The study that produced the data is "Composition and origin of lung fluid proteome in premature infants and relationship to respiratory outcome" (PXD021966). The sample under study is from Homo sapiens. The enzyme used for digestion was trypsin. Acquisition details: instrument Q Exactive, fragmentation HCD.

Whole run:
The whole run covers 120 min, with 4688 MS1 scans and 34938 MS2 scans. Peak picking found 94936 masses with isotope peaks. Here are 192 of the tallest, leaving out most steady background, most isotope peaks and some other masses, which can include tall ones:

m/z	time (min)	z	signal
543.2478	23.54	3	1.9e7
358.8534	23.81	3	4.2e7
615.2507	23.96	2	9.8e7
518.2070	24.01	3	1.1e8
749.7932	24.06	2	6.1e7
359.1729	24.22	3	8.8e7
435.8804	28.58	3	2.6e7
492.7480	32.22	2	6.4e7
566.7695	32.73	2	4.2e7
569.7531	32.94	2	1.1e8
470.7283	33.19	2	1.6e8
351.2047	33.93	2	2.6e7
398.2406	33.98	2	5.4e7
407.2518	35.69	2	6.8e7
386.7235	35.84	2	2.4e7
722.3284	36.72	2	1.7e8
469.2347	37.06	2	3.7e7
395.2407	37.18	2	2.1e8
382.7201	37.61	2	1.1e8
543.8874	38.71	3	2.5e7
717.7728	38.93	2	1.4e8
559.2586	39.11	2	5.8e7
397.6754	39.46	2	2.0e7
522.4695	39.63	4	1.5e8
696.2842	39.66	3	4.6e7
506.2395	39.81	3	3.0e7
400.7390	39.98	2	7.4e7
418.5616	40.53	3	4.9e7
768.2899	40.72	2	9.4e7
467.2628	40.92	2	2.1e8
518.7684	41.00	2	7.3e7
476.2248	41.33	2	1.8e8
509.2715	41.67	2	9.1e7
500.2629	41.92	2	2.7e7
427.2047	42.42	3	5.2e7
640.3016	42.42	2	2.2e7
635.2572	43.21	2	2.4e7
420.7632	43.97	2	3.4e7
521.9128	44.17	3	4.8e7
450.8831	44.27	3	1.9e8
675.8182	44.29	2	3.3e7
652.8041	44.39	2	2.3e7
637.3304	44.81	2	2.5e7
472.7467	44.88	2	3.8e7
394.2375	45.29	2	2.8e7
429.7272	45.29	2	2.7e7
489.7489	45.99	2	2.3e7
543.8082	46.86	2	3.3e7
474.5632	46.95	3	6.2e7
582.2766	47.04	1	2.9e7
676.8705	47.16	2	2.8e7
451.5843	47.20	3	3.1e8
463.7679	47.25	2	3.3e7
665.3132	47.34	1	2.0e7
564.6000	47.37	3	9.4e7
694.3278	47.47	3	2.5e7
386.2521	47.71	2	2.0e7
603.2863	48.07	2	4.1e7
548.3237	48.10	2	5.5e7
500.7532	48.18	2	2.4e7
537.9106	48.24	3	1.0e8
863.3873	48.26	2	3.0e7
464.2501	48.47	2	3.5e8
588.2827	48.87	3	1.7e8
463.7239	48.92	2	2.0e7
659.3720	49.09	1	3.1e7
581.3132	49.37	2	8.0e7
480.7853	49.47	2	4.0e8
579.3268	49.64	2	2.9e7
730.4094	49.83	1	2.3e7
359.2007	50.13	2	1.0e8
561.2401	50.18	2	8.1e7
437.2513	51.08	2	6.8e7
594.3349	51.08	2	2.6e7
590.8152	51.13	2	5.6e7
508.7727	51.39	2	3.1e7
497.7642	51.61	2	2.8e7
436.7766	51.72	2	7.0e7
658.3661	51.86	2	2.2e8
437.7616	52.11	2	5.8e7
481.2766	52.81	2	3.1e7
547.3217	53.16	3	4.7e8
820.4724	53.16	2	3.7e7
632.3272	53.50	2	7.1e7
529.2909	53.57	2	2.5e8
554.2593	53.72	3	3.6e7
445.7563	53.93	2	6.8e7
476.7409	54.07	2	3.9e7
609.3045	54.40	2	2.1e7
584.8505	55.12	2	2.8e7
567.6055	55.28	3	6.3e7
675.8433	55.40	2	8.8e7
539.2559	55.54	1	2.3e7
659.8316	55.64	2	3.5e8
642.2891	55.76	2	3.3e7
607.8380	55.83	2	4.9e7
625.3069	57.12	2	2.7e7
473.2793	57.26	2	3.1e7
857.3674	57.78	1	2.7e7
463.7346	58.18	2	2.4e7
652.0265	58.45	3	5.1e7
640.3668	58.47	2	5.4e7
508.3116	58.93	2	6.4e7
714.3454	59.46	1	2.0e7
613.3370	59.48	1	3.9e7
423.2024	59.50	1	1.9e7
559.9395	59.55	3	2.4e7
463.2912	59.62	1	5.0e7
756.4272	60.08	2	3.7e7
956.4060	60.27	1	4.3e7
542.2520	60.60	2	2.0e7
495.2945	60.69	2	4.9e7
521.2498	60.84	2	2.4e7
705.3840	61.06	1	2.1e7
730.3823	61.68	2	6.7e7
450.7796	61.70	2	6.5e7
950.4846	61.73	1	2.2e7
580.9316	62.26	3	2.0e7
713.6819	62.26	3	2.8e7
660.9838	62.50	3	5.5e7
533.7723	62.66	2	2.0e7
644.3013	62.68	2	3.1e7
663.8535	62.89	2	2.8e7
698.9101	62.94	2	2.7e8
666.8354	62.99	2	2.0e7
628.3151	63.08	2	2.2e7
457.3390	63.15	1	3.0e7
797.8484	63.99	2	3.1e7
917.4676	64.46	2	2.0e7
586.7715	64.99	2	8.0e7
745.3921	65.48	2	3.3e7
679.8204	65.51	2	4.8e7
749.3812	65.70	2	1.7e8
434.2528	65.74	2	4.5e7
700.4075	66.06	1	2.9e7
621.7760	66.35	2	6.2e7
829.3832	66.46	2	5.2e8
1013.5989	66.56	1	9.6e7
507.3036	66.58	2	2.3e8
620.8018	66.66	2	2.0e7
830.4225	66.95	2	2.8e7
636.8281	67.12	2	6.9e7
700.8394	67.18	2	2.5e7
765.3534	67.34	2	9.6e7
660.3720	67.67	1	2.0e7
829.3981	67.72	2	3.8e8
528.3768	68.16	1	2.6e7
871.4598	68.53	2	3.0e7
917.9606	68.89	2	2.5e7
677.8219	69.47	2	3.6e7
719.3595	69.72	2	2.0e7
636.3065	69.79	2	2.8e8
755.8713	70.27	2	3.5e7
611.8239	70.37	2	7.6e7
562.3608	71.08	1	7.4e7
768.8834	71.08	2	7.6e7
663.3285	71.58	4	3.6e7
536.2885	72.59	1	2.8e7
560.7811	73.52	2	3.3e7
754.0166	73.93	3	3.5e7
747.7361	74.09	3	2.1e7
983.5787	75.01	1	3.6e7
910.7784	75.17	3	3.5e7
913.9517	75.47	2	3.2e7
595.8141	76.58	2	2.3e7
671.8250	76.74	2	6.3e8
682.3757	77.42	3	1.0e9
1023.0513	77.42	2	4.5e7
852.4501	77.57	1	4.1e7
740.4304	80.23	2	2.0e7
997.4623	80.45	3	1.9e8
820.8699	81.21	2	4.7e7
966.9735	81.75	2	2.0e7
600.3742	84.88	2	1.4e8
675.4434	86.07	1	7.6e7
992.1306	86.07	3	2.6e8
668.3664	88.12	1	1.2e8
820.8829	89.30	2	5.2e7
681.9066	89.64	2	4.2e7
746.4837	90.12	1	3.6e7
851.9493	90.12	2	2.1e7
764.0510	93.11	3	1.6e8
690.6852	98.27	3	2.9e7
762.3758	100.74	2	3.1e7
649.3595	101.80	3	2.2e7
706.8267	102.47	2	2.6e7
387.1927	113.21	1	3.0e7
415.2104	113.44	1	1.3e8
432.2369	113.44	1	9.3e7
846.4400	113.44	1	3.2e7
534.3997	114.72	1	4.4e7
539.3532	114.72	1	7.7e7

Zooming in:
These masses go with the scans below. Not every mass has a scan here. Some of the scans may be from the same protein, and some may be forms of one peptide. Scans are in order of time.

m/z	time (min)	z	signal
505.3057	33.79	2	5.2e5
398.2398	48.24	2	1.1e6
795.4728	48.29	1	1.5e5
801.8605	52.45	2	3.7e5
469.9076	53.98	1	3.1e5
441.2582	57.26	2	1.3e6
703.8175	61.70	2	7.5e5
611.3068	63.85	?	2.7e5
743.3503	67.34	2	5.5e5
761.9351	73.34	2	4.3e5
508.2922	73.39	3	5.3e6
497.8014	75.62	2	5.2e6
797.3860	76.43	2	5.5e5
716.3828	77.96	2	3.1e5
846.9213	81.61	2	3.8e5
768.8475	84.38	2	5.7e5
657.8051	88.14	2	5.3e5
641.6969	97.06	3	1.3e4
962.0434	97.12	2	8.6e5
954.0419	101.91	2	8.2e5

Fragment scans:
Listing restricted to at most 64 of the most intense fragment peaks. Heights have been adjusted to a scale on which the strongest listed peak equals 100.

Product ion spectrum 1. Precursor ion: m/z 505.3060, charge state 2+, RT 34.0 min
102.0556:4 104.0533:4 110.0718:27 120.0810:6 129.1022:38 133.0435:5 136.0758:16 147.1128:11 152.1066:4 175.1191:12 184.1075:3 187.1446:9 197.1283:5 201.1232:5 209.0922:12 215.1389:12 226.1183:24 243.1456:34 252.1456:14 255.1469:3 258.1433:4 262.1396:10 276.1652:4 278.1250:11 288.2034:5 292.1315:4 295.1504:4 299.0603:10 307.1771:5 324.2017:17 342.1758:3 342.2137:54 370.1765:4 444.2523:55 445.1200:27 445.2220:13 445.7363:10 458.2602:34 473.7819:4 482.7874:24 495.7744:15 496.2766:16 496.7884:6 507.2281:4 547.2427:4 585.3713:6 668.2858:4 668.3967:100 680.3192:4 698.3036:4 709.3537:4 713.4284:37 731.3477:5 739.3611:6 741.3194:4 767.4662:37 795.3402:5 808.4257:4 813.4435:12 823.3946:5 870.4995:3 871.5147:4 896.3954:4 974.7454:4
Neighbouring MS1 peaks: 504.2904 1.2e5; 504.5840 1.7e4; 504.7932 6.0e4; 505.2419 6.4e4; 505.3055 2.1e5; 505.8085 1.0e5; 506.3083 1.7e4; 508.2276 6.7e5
Possible peptides:
- NKVPLPVDK	secure
Fragment annotation:
m/z 129.1022: y1-H2O
m/z 147.1128: y1
m/z 226.1183: b2-NH3
m/z 243.1456: b2
m/z 262.1396: y2
m/z 324.2017: b3-H2O
m/z 342.2137: b3
m/z 458.2602: y4
m/z 496.7884: precursor-NH3^2
m/z 668.3967: y6
m/z 767.4662: y7

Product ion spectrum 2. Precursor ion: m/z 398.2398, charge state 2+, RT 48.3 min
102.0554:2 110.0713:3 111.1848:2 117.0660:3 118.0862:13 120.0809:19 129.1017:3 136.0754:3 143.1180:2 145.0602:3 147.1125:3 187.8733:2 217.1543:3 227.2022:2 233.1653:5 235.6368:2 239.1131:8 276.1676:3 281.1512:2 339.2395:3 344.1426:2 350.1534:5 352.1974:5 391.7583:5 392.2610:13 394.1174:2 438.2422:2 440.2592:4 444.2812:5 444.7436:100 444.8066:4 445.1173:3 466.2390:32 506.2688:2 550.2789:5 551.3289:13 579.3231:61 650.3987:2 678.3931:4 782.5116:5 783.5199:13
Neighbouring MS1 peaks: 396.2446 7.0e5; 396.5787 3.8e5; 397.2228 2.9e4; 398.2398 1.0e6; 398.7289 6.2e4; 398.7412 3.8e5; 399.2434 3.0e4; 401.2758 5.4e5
Possible peptides:
- THINIVV	probable
Fragment annotation:
m/z 110.0713: imm. H
m/z 118.0862: y1
m/z 217.1543: y2
m/z 239.1131: b2
m/z 352.1974: b3
m/z 438.2422: a4
m/z 444.2812: y4
m/z 466.2390: b4
m/z 551.3289: a5
m/z 579.3231: b5
m/z 650.3987: a6
m/z 678.3931: b6

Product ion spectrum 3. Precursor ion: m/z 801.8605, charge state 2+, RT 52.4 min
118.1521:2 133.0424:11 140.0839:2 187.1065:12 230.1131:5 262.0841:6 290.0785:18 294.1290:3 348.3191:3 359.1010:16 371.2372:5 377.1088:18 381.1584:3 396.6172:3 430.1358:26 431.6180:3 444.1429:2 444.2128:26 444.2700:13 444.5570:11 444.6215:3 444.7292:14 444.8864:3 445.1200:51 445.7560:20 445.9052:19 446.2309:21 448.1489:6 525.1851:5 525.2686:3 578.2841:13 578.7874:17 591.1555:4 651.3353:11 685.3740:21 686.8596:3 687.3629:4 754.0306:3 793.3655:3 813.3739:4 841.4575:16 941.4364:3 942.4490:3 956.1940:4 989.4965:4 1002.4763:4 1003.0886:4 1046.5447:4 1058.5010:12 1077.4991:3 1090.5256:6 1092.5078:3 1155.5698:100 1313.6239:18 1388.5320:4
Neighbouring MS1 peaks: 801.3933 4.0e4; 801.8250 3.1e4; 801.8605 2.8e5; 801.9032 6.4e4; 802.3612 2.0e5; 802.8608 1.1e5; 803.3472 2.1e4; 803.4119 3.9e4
Possible peptides:
- C(cam)ESAPGC(cam)GVWQRPV	secure
Fragment annotation:
m/z 133.0424: a1
m/z 262.0841: a2
m/z 290.0785: b2
m/z 359.1010: b3-H2O
m/z 371.2372: y3
m/z 377.1088: b3
m/z 430.1358: b4-H2O
m/z 448.1489: b4
m/z 578.2841: y10^2
m/z 578.7874: y10^2 isotope
m/z 685.3740: y5
m/z 841.4575: y7
m/z 1058.5010: y9
m/z 1155.5698: y10
m/z 1313.6239: y12

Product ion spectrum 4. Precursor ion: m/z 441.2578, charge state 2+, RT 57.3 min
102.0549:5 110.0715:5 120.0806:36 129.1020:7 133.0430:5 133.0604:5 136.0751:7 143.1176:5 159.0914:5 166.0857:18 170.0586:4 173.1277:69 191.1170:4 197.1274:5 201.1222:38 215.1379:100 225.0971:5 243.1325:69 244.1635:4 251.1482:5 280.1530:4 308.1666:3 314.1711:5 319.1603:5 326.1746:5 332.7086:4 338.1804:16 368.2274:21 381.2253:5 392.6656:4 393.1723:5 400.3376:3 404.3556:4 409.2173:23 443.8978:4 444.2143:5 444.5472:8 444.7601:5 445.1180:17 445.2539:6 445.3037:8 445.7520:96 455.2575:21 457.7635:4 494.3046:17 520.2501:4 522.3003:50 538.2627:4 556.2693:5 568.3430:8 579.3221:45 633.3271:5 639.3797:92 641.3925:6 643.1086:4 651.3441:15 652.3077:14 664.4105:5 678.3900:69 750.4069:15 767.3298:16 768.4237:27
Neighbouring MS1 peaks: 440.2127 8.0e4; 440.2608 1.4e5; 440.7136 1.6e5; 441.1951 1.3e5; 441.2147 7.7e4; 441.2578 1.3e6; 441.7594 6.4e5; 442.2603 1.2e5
Possible peptides:
- LEALSHLV	secure
Fragment annotation:
m/z 102.0549: imm. E
m/z 110.0715: imm. H
m/z 215.1379: a2
m/z 243.1325: b2
m/z 314.1711: b3
m/z 326.1746: b6^2
m/z 338.1804: internal-LSH
m/z 368.2274: y3
m/z 409.2173: internal-ALSH
m/z 455.2575: y4
m/z 568.3430: y5
m/z 633.3271: b6-H2O
m/z 639.3797: y6
m/z 651.3441: b6
m/z 750.4069: y7-H2O
m/z 768.4237: y7

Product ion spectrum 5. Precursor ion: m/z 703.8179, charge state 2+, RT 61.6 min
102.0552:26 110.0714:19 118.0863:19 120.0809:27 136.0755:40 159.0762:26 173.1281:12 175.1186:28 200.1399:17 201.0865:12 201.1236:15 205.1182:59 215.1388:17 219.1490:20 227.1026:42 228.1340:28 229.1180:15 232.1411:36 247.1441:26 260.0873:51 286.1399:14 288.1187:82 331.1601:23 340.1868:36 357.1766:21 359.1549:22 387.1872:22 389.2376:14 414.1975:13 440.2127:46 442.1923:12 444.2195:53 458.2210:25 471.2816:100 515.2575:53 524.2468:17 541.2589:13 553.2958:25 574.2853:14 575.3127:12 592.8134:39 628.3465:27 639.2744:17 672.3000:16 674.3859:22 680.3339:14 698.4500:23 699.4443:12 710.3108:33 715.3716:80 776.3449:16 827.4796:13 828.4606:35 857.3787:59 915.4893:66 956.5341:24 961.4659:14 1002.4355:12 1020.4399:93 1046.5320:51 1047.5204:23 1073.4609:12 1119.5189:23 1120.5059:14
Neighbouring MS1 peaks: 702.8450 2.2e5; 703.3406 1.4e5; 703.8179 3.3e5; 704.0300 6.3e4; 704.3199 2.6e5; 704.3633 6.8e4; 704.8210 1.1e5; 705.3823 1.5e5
Possible peptides:
- TGEVYFADSFDR	secure
Fragment annotation:
m/z 102.0552: imm. E
m/z 120.0809: imm. F
m/z 136.0755: imm. Y
m/z 159.0762: b2
m/z 175.1186: y1
m/z 286.1399: internal-GEV
m/z 288.1187: b3
m/z 387.1872: b4
m/z 524.2468: y4
m/z 639.2744: y5
m/z 710.3108: y6
m/z 857.3787: y7
m/z 1002.4355: y8-H2O
m/z 1020.4399: y8
m/z 1119.5189: y9

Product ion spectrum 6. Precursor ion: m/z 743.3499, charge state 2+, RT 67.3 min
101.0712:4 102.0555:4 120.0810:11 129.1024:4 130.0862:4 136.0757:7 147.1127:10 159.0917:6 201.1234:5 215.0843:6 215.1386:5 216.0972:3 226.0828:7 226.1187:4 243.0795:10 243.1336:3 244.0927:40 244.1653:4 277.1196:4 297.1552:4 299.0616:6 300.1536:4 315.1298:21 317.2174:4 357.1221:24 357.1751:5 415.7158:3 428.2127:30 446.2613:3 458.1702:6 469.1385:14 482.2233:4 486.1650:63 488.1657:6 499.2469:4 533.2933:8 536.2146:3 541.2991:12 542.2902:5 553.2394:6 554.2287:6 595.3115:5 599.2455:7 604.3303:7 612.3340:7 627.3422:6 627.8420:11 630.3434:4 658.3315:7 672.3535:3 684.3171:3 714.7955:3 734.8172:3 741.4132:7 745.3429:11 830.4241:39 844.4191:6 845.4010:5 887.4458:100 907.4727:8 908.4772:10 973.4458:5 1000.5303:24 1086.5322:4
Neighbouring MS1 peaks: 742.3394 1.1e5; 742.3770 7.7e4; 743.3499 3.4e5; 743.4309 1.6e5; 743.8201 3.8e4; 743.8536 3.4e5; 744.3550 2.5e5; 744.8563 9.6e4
Possible peptides:
- C(pyrocam)VNELGPEASEAVK	favoured
Fragment annotation:
m/z 102.0555: imm. E
m/z 129.1024: y1-H2O
m/z 130.0862: y1-NH3
m/z 147.1127: y1
m/z 215.0843: a2
m/z 215.1386: internal-EL-CO
m/z 216.0972: internal-NE-CO
m/z 226.0828: internal-NE-H2O
m/z 243.0795: b2
m/z 243.1336: internal-EL
m/z 244.0927: internal-NE
m/z 300.1536: internal-ELG
m/z 317.2174: y3
m/z 357.1221: b3
m/z 357.1751: internal-NEL
m/z 415.7158: y8^2
m/z 446.2613: y4
m/z 458.1702: a4
m/z 469.1385: b4-NH3
m/z 486.1650: b4
m/z 533.2933: y5
m/z 599.2455: b5
m/z 604.3303: y6
m/z 830.4241: y8
m/z 887.4458: y9
m/z 1000.5303: y10

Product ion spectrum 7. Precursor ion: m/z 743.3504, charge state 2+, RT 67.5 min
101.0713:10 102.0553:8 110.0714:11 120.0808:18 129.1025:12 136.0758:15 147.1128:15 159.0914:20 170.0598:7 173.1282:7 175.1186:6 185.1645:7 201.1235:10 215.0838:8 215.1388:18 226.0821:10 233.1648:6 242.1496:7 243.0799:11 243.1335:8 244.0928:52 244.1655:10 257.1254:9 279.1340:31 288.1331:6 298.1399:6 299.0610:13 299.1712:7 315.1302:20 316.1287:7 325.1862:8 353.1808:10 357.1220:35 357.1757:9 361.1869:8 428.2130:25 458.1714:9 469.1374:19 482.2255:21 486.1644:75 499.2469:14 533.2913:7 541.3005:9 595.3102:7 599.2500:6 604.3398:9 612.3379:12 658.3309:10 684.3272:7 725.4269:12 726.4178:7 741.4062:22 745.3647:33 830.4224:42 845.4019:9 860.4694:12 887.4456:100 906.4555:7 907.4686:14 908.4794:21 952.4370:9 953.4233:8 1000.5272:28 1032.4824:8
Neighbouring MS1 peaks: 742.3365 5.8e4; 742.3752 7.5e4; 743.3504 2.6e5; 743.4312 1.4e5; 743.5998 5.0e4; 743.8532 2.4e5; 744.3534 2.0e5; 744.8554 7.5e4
Possible peptides:
- C(pyrocam)VNELGPEASEAVK	favoured
Fragment annotation:
m/z 102.0553: imm. E
m/z 129.1025: y1-H2O
m/z 147.1128: y1
m/z 215.0838: a2
m/z 243.0799: b2
m/z 298.1399: internal-PEA
m/z 357.1220: b3
m/z 357.1757: internal-NEL
m/z 458.1714: a4
m/z 469.1374: b4-NH3
m/z 486.1644: b4
m/z 533.2913: y5
m/z 599.2500: b5
m/z 830.4224: y8
m/z 887.4456: y9
m/z 1000.5272: y10

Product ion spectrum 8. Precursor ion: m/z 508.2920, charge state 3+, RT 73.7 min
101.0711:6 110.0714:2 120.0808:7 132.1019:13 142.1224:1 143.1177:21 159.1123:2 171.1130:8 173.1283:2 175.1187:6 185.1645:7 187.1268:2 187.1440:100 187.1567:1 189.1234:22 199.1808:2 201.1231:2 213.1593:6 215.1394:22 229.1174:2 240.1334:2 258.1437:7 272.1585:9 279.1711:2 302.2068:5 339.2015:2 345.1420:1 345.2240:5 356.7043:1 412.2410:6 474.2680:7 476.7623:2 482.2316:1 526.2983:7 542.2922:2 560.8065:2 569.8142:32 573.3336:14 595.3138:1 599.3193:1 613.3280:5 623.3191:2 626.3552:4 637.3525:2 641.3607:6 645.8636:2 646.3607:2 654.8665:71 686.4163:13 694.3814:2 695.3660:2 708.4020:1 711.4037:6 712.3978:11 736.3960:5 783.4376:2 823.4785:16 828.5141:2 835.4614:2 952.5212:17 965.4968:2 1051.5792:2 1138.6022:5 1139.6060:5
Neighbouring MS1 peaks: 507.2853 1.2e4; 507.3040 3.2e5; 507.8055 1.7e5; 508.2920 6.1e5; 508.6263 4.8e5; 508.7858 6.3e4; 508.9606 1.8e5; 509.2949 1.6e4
Possible peptides:
- TLGISVEHLVEGLR	secure
Fragment annotation:
m/z 110.0714: imm. H
m/z 143.1177: internal-LG-CO
m/z 171.1130: internal-LG
m/z 173.1283: internal-IS-CO
m/z 175.1187: y1
m/z 185.1645: internal-LV-CO
m/z 187.1440: a2
m/z 201.1231: internal-IS
m/z 213.1593: internal-LV
m/z 215.1394: b2
m/z 229.1174: internal-VE
m/z 240.1334: internal-GIS-H2O
m/z 258.1437: internal-GIS
m/z 272.1585: b3
m/z 345.2240: y3
m/z 412.2410: y7^2
m/z 474.2680: y4
m/z 476.7623: y8^2
m/z 526.2983: y9^2
m/z 560.8065: y10-H2O^2
m/z 569.8142: y10^2
m/z 573.3336: y5
m/z 626.3552: y11^2
m/z 645.8636: y12-H2O^2
m/z 646.3607: y12-NH3^2
m/z 654.8665: y12^2
m/z 686.4163: y6
m/z 711.4037: y13^2
m/z 823.4785: y7
m/z 952.5212: y8
m/z 1051.5792: y9

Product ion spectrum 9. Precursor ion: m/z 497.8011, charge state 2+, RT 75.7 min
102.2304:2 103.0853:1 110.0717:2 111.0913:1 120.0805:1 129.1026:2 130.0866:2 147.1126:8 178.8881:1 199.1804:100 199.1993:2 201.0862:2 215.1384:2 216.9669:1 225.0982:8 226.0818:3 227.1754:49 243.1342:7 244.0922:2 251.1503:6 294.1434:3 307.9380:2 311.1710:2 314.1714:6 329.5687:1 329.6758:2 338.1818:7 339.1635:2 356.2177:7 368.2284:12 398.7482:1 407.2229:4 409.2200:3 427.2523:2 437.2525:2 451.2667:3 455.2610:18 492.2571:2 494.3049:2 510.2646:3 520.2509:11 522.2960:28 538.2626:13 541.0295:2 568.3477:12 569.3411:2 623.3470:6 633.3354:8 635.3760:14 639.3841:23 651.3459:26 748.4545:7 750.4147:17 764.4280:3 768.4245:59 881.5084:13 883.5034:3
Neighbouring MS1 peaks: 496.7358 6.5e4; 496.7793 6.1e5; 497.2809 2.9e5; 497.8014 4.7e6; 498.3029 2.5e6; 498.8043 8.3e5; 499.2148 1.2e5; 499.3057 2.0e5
Relative to scan 4, the neutral mass is about 113.09 Da heavier. The peaks in common include that scan's y3, y4, y5, y6 and y7. Shifted by that mass: that scan's b2 to 356.2177 (b3 here), b3 to 427.2523 (b4 here), b6 to 764.4280 (b7 here).
Possible peptides:
- LLEALSHLV	secure
Fragment annotation:
m/z 110.0717: imm. H
m/z 199.1804: a2
m/z 201.0862: internal-EA
m/z 215.1384: internal-LE-CO
m/z 225.0982: internal-SH
m/z 227.1754: b2
m/z 243.1342: internal-LE
m/z 251.1503: internal-HL
m/z 314.1714: internal-LEA
m/z 338.1818: internal-LSH
m/z 356.2177: b3
m/z 368.2284: y3
m/z 409.2200: internal-ALSH
m/z 427.2523: b4
m/z 437.2525: y4-H2O
m/z 451.2667: internal-LSHL
m/z 455.2610: y4
m/z 568.3477: y5
m/z 639.3841: y6
m/z 750.4147: y7-H2O
m/z 764.4280: b7
m/z 768.4245: y7
m/z 881.5084: y8

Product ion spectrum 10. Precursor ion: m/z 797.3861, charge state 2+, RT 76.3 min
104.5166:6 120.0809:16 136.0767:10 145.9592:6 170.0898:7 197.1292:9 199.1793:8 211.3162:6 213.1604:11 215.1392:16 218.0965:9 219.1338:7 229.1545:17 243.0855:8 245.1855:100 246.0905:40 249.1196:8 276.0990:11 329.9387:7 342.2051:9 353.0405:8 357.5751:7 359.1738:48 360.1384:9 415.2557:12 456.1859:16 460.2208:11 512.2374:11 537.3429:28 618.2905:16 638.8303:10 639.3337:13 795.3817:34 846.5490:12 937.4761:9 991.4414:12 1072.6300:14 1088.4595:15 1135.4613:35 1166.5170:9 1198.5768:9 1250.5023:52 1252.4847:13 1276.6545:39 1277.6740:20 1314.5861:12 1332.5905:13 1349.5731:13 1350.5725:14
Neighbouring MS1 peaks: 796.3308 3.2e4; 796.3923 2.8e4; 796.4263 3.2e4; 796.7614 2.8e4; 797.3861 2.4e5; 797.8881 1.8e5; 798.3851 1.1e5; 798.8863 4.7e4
Possible peptides:
- NMITGTSQADC(cam)AVLI	probable
Fragment annotation:
m/z 218.0965: a2
m/z 245.1855: y2
m/z 246.0905: b2
m/z 359.1738: b3
m/z 460.2208: b4
m/z 618.2905: b6
m/z 1250.5023: b12
m/z 1349.5731: b13
m/z 1350.5725: b13 isotope

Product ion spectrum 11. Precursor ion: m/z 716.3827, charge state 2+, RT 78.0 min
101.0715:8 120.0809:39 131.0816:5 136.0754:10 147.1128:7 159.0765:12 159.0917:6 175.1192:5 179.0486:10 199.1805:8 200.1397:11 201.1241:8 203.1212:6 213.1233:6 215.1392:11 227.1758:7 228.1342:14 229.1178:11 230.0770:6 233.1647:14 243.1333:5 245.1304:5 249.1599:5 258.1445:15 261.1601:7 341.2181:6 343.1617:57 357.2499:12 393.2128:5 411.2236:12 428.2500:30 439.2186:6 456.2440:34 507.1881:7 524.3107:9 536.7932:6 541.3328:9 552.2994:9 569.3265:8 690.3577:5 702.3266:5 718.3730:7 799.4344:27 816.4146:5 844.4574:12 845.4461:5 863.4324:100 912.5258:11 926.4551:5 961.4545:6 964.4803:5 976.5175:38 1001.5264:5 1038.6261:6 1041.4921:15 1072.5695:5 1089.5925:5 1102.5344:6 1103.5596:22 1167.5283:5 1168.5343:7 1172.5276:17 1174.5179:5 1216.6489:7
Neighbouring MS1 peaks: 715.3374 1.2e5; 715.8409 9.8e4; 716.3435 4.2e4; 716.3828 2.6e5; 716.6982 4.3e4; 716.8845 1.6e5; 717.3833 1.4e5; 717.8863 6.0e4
Possible peptides:
- LDNILPFM(ox)DPLK	probable
Fragment annotation:
m/z 120.0809: imm. F
m/z 147.1128: y1
m/z 199.1805: internal-IL-CO
m/z 200.1397: internal-NI-CO
m/z 201.1241: a2
m/z 227.1758: internal-IL
m/z 228.1342: internal-NI
m/z 229.1178: b2
m/z 230.0770: internal-DN
m/z 245.1304: internal-PF
m/z 341.2181: internal-NIL
m/z 343.1617: b3
m/z 357.2499: y3
m/z 428.2500: a4
m/z 439.2186: b4-NH3
m/z 456.2440: b4
m/z 507.1881: internal-PFM(ox)D
m/z 536.7932: y9-NH3^2
m/z 541.3328: a5
m/z 552.2994: b5-NH3
m/z 569.3265: b5
m/z 799.4344: y7-CH4SO
m/z 863.4324: y7
m/z 976.5175: y8
m/z 1072.5695: y9-NH3
m/z 1089.5925: y9

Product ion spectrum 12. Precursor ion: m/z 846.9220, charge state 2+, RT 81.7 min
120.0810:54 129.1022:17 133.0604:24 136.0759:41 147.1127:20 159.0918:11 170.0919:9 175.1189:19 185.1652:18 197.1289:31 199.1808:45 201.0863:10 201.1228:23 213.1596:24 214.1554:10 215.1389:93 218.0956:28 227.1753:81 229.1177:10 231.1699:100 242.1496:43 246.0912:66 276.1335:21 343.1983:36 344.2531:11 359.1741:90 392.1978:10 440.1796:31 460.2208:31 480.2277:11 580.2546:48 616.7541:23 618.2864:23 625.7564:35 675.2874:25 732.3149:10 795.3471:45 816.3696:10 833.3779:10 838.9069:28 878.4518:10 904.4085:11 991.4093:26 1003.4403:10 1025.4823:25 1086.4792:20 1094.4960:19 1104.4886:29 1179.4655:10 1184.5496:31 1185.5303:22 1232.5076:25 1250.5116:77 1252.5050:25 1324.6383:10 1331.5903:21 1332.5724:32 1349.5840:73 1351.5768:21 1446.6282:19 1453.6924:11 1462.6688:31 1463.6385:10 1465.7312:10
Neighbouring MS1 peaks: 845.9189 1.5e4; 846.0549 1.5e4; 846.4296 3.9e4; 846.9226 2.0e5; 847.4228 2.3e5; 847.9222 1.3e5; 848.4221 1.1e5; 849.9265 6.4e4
Compared with scan 10, this peptide measures about 99.07 Da heavier. The peaks in common include that scan's b2, b3, b4, b6, b12 and b13. Shifted by that mass: that scan's y2 to 344.2531 (y3 here).
Possible peptides:
- NMITGTSQADC(cam)AVLIV	secure
Fragment annotation:
m/z 213.1596: y2-H2O
m/z 218.0956: a2
m/z 231.1699: y2
m/z 246.0912: b2
m/z 344.2531: y3
m/z 359.1741: b3
m/z 460.2208: b4
m/z 618.2864: b6
m/z 816.3696: b8-NH3
m/z 833.3779: b8
m/z 904.4085: b9
m/z 1179.4655: b11
m/z 1232.5076: b12-H2O
m/z 1250.5116: b12
m/z 1331.5903: b13-H2O
m/z 1332.5724: b13-NH3
m/z 1349.5840: b13
m/z 1462.6688: b14

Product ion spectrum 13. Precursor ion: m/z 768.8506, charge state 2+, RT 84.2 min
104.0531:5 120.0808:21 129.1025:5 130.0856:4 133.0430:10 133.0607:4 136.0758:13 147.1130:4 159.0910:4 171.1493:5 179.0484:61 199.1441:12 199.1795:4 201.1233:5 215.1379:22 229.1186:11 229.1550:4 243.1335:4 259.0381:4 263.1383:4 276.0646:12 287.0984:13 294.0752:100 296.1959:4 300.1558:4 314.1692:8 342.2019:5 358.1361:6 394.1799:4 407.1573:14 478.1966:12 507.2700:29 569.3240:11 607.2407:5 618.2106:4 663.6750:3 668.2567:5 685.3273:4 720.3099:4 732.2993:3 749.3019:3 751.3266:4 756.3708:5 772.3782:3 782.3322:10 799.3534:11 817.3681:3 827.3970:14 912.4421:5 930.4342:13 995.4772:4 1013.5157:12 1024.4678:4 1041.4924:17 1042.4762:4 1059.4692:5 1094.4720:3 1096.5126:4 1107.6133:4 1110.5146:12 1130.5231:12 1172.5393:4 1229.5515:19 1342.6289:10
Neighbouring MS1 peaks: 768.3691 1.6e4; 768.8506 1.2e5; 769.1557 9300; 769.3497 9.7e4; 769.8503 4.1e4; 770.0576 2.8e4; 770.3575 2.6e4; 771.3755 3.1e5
Possible peptides:
- DGNASGTTLLEALDC(cam)	secure
Fragment annotation:
m/z 133.0430: imm. C(cam)
m/z 179.0484: y1
m/z 201.1233: internal-LD-CO
m/z 215.1379: internal-TL
m/z 229.1186: internal-LD
m/z 243.1335: internal-LE
m/z 276.0646: y2-H2O
m/z 287.0984: b3
m/z 294.0752: y2
m/z 300.1558: internal-ALD
m/z 314.1692: internal-LEA
m/z 358.1361: b4
m/z 407.1573: y3
m/z 478.1966: y4
m/z 607.2407: y5
m/z 799.3534: b9-H2O
m/z 817.3681: b9
m/z 912.4421: b10-H2O
m/z 1041.4924: b11-H2O
m/z 1042.4762: b11-NH3
m/z 1130.5231: b12

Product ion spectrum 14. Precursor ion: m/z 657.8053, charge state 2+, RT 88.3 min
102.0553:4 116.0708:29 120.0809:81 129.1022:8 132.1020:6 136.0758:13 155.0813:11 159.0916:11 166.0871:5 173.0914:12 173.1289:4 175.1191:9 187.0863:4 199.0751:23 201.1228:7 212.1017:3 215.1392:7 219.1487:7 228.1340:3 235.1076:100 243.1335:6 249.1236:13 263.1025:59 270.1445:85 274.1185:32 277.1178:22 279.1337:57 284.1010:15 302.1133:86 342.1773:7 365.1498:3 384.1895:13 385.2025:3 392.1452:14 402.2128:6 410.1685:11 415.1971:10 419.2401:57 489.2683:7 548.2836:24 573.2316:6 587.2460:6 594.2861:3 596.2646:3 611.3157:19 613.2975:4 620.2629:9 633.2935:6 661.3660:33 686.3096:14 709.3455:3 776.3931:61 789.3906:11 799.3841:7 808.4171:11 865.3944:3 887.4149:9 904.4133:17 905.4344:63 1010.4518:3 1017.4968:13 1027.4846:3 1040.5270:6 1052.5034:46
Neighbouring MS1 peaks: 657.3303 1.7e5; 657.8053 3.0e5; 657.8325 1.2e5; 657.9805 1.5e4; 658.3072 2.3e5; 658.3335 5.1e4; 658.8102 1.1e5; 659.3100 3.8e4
Possible peptides:
- DFFEDLEPFR	secure
Fragment annotation:
m/z 102.0553: imm. E
m/z 120.0809: imm. F
m/z 175.1191: y1
m/z 215.1392: internal-LE-CO
m/z 235.1076: a2
m/z 243.1335: internal-LE
m/z 249.1236: internal-FE-CO
m/z 263.1025: b2
m/z 277.1178: internal-FE
m/z 392.1452: internal-FED
m/z 402.2128: y3-NH3
m/z 410.1685: b3
m/z 419.2401: y3
m/z 548.2836: y4
m/z 661.3660: y5
m/z 776.3931: y6
m/z 905.4344: y7
m/z 1052.5034: y8

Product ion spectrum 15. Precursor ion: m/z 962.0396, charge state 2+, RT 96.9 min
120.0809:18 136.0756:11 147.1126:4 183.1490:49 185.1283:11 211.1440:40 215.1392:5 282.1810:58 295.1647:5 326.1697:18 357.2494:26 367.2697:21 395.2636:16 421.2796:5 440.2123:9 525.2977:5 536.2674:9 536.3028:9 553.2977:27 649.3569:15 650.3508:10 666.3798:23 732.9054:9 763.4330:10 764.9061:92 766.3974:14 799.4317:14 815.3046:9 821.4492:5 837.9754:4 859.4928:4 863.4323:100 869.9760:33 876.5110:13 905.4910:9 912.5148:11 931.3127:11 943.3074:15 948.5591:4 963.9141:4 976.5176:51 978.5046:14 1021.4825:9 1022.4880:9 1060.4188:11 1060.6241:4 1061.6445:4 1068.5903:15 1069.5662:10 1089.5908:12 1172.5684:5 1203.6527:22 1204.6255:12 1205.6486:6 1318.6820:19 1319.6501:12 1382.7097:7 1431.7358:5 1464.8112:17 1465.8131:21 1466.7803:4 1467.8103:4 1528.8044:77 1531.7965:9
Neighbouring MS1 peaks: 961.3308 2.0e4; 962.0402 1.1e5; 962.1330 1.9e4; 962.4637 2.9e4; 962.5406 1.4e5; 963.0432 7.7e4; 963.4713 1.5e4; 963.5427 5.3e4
Compared with scan 11, this peptide measures about 491.31 Da heavier. Recurring here: that scan's y1, y3, y7, y8 and y9.
Possible peptides:
- LAPLPLDNILPFM(ox)DPLK	secure
Fragment annotation:
m/z 120.0809: imm. F
m/z 147.1126: y1
m/z 183.1490: internal-PL-CO
m/z 185.1283: b2
m/z 211.1440: internal-PL
m/z 282.1810: b3
m/z 326.1697: internal-PLD
m/z 357.2494: y3
m/z 367.2697: a4
m/z 395.2636: b4
m/z 421.2796: internal-PLPL
m/z 440.2123: internal-PLDN
m/z 536.3028: y9-H2O^2
m/z 553.2977: internal-PLDNI
m/z 650.3508: internal-PLPLDN
m/z 666.3798: internal-PLDNIL
m/z 732.9054: y13-CH4SO^2
m/z 764.9061: y13^2
m/z 799.4317: y7-CH4SO
m/z 821.4492: y14^2
m/z 837.9754: y15-CH4SO^2
m/z 863.4323: y7
m/z 869.9760: y15^2
m/z 905.4910: y16^2
m/z 912.5148: y8-CH4SO
m/z 976.5176: y8
m/z 1089.5908: y9
m/z 1203.6527: y10
m/z 1464.8112: y13-CH4SO
m/z 1465.8131: y13-CH4SO isotope
m/z 1528.8044: y13

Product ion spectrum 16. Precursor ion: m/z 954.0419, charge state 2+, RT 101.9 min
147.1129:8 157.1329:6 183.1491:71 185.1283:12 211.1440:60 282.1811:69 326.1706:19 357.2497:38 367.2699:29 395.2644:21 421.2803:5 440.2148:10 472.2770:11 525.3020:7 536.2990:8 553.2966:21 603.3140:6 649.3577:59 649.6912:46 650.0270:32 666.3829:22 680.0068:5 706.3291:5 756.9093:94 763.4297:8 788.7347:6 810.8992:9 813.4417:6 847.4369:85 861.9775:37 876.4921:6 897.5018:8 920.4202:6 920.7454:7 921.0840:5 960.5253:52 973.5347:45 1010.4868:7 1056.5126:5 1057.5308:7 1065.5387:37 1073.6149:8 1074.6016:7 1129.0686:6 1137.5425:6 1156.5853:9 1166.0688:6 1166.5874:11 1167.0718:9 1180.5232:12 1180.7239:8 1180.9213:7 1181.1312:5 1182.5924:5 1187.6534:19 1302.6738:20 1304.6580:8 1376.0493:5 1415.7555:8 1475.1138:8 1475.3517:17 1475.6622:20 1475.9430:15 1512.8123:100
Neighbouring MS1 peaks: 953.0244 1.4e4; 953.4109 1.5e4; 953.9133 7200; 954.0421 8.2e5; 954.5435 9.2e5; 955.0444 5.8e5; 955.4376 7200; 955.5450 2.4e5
Compared with scan 15, the neutral mass is about 16.00 Da lighter. The peaks in common include scan 15's b2, b3, b4, y1 and y3. Moved by the same mass: that scan's y7 to 847.4369, y8 to 960.5253, y9 to 1073.6149, y10 to 1187.6534, y13 to 1512.8123.
Possible peptides:
- LAPLPLDNILPFMDPLK	secure
Fragment annotation:
m/z 147.1129: y1
m/z 157.1329: a2
m/z 183.1491: internal-PL-CO
m/z 185.1283: b2
m/z 211.1440: internal-PL
m/z 282.1811: b3
m/z 326.1706: internal-PLD
m/z 357.2497: y3
m/z 367.2699: a4
m/z 395.2644: b4
m/z 421.2803: internal-PLPL
m/z 440.2148: internal-PLDN
m/z 472.2770: y4
m/z 553.2966: internal-PLDNI
m/z 603.3140: y5
m/z 666.3829: internal-PLDNIL
m/z 756.9093: y13^2
m/z 847.4369: y7
m/z 861.9775: y15^2
m/z 897.5018: y16^2
m/z 960.5253: y8
m/z 1073.6149: y9
m/z 1187.6534: y10
m/z 1302.6738: y11
m/z 1415.7555: y12
m/z 1512.8123: y13

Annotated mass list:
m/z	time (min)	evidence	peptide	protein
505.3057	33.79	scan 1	NKVPLPVDK	SCGB3A2
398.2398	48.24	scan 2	THINIVV	EEF1A1 (or a close relative)
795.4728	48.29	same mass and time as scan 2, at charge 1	THINIVV	EEF1A1 (or a close relative)
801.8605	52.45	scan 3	C(cam)ESAPGC(cam)GVWQRPV	CANX
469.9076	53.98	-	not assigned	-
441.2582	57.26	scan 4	LEALSHLV	SCGB3A2
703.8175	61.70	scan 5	TGEVYFADSFDR	CANX
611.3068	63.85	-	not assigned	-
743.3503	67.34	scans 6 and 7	C(pyrocam)VNELGPEASEAVK (uncertain)	SCGB3A2, if the peptide is right
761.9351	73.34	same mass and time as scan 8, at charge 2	TLGISVEHLVEGLR	SCGB3A2
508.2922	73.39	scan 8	TLGISVEHLVEGLR	SCGB3A2
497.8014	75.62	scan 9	LLEALSHLV	SCGB3A2
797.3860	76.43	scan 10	NMITGTSQADC(cam)AVLI	EEF1A1 (or a close relative)
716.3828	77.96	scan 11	LDNILPFM(ox)DPLK	SCGB3A2
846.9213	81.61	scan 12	NMITGTSQADC(cam)AVLIV	EEF1A1 (or a close relative)
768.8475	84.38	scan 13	DGNASGTTLLEALDC(cam)	EEF1A1 (or a close relative)
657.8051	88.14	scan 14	DFFEDLEPFR	CANX
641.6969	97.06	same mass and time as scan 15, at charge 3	LAPLPLDNILPFM(ox)DPLK	SCGB3A2
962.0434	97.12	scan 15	LAPLPLDNILPFM(ox)DPLK	SCGB3A2
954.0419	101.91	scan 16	LAPLPLDNILPFMDPLK	SCGB3A2

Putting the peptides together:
- Scans 1, 4, 8, 9, 11, 15 and 16: 6 peptides of Secretoglobin family 3A member 2 (SCGB3A2, Q96PL1). These scans cover residues 25-50, 55-68 and 85-93 of its 93 residues. Scans 6 and 7 may belong here too.
- Scans 2, 10, 12 and 13: 4 peptides of Elongation factor 1-alpha 1 (EEF1A1, P68104). These scans cover residues 6-12, 101-116 and 220-234 of its 462 residues. Each could also come from a close relative.
- Scans 3, 5 and 14: 3 peptides of Calnexin (CANX, P27824). These scans cover residues 66-77, 360-373 and 406-415 of its 592 residues.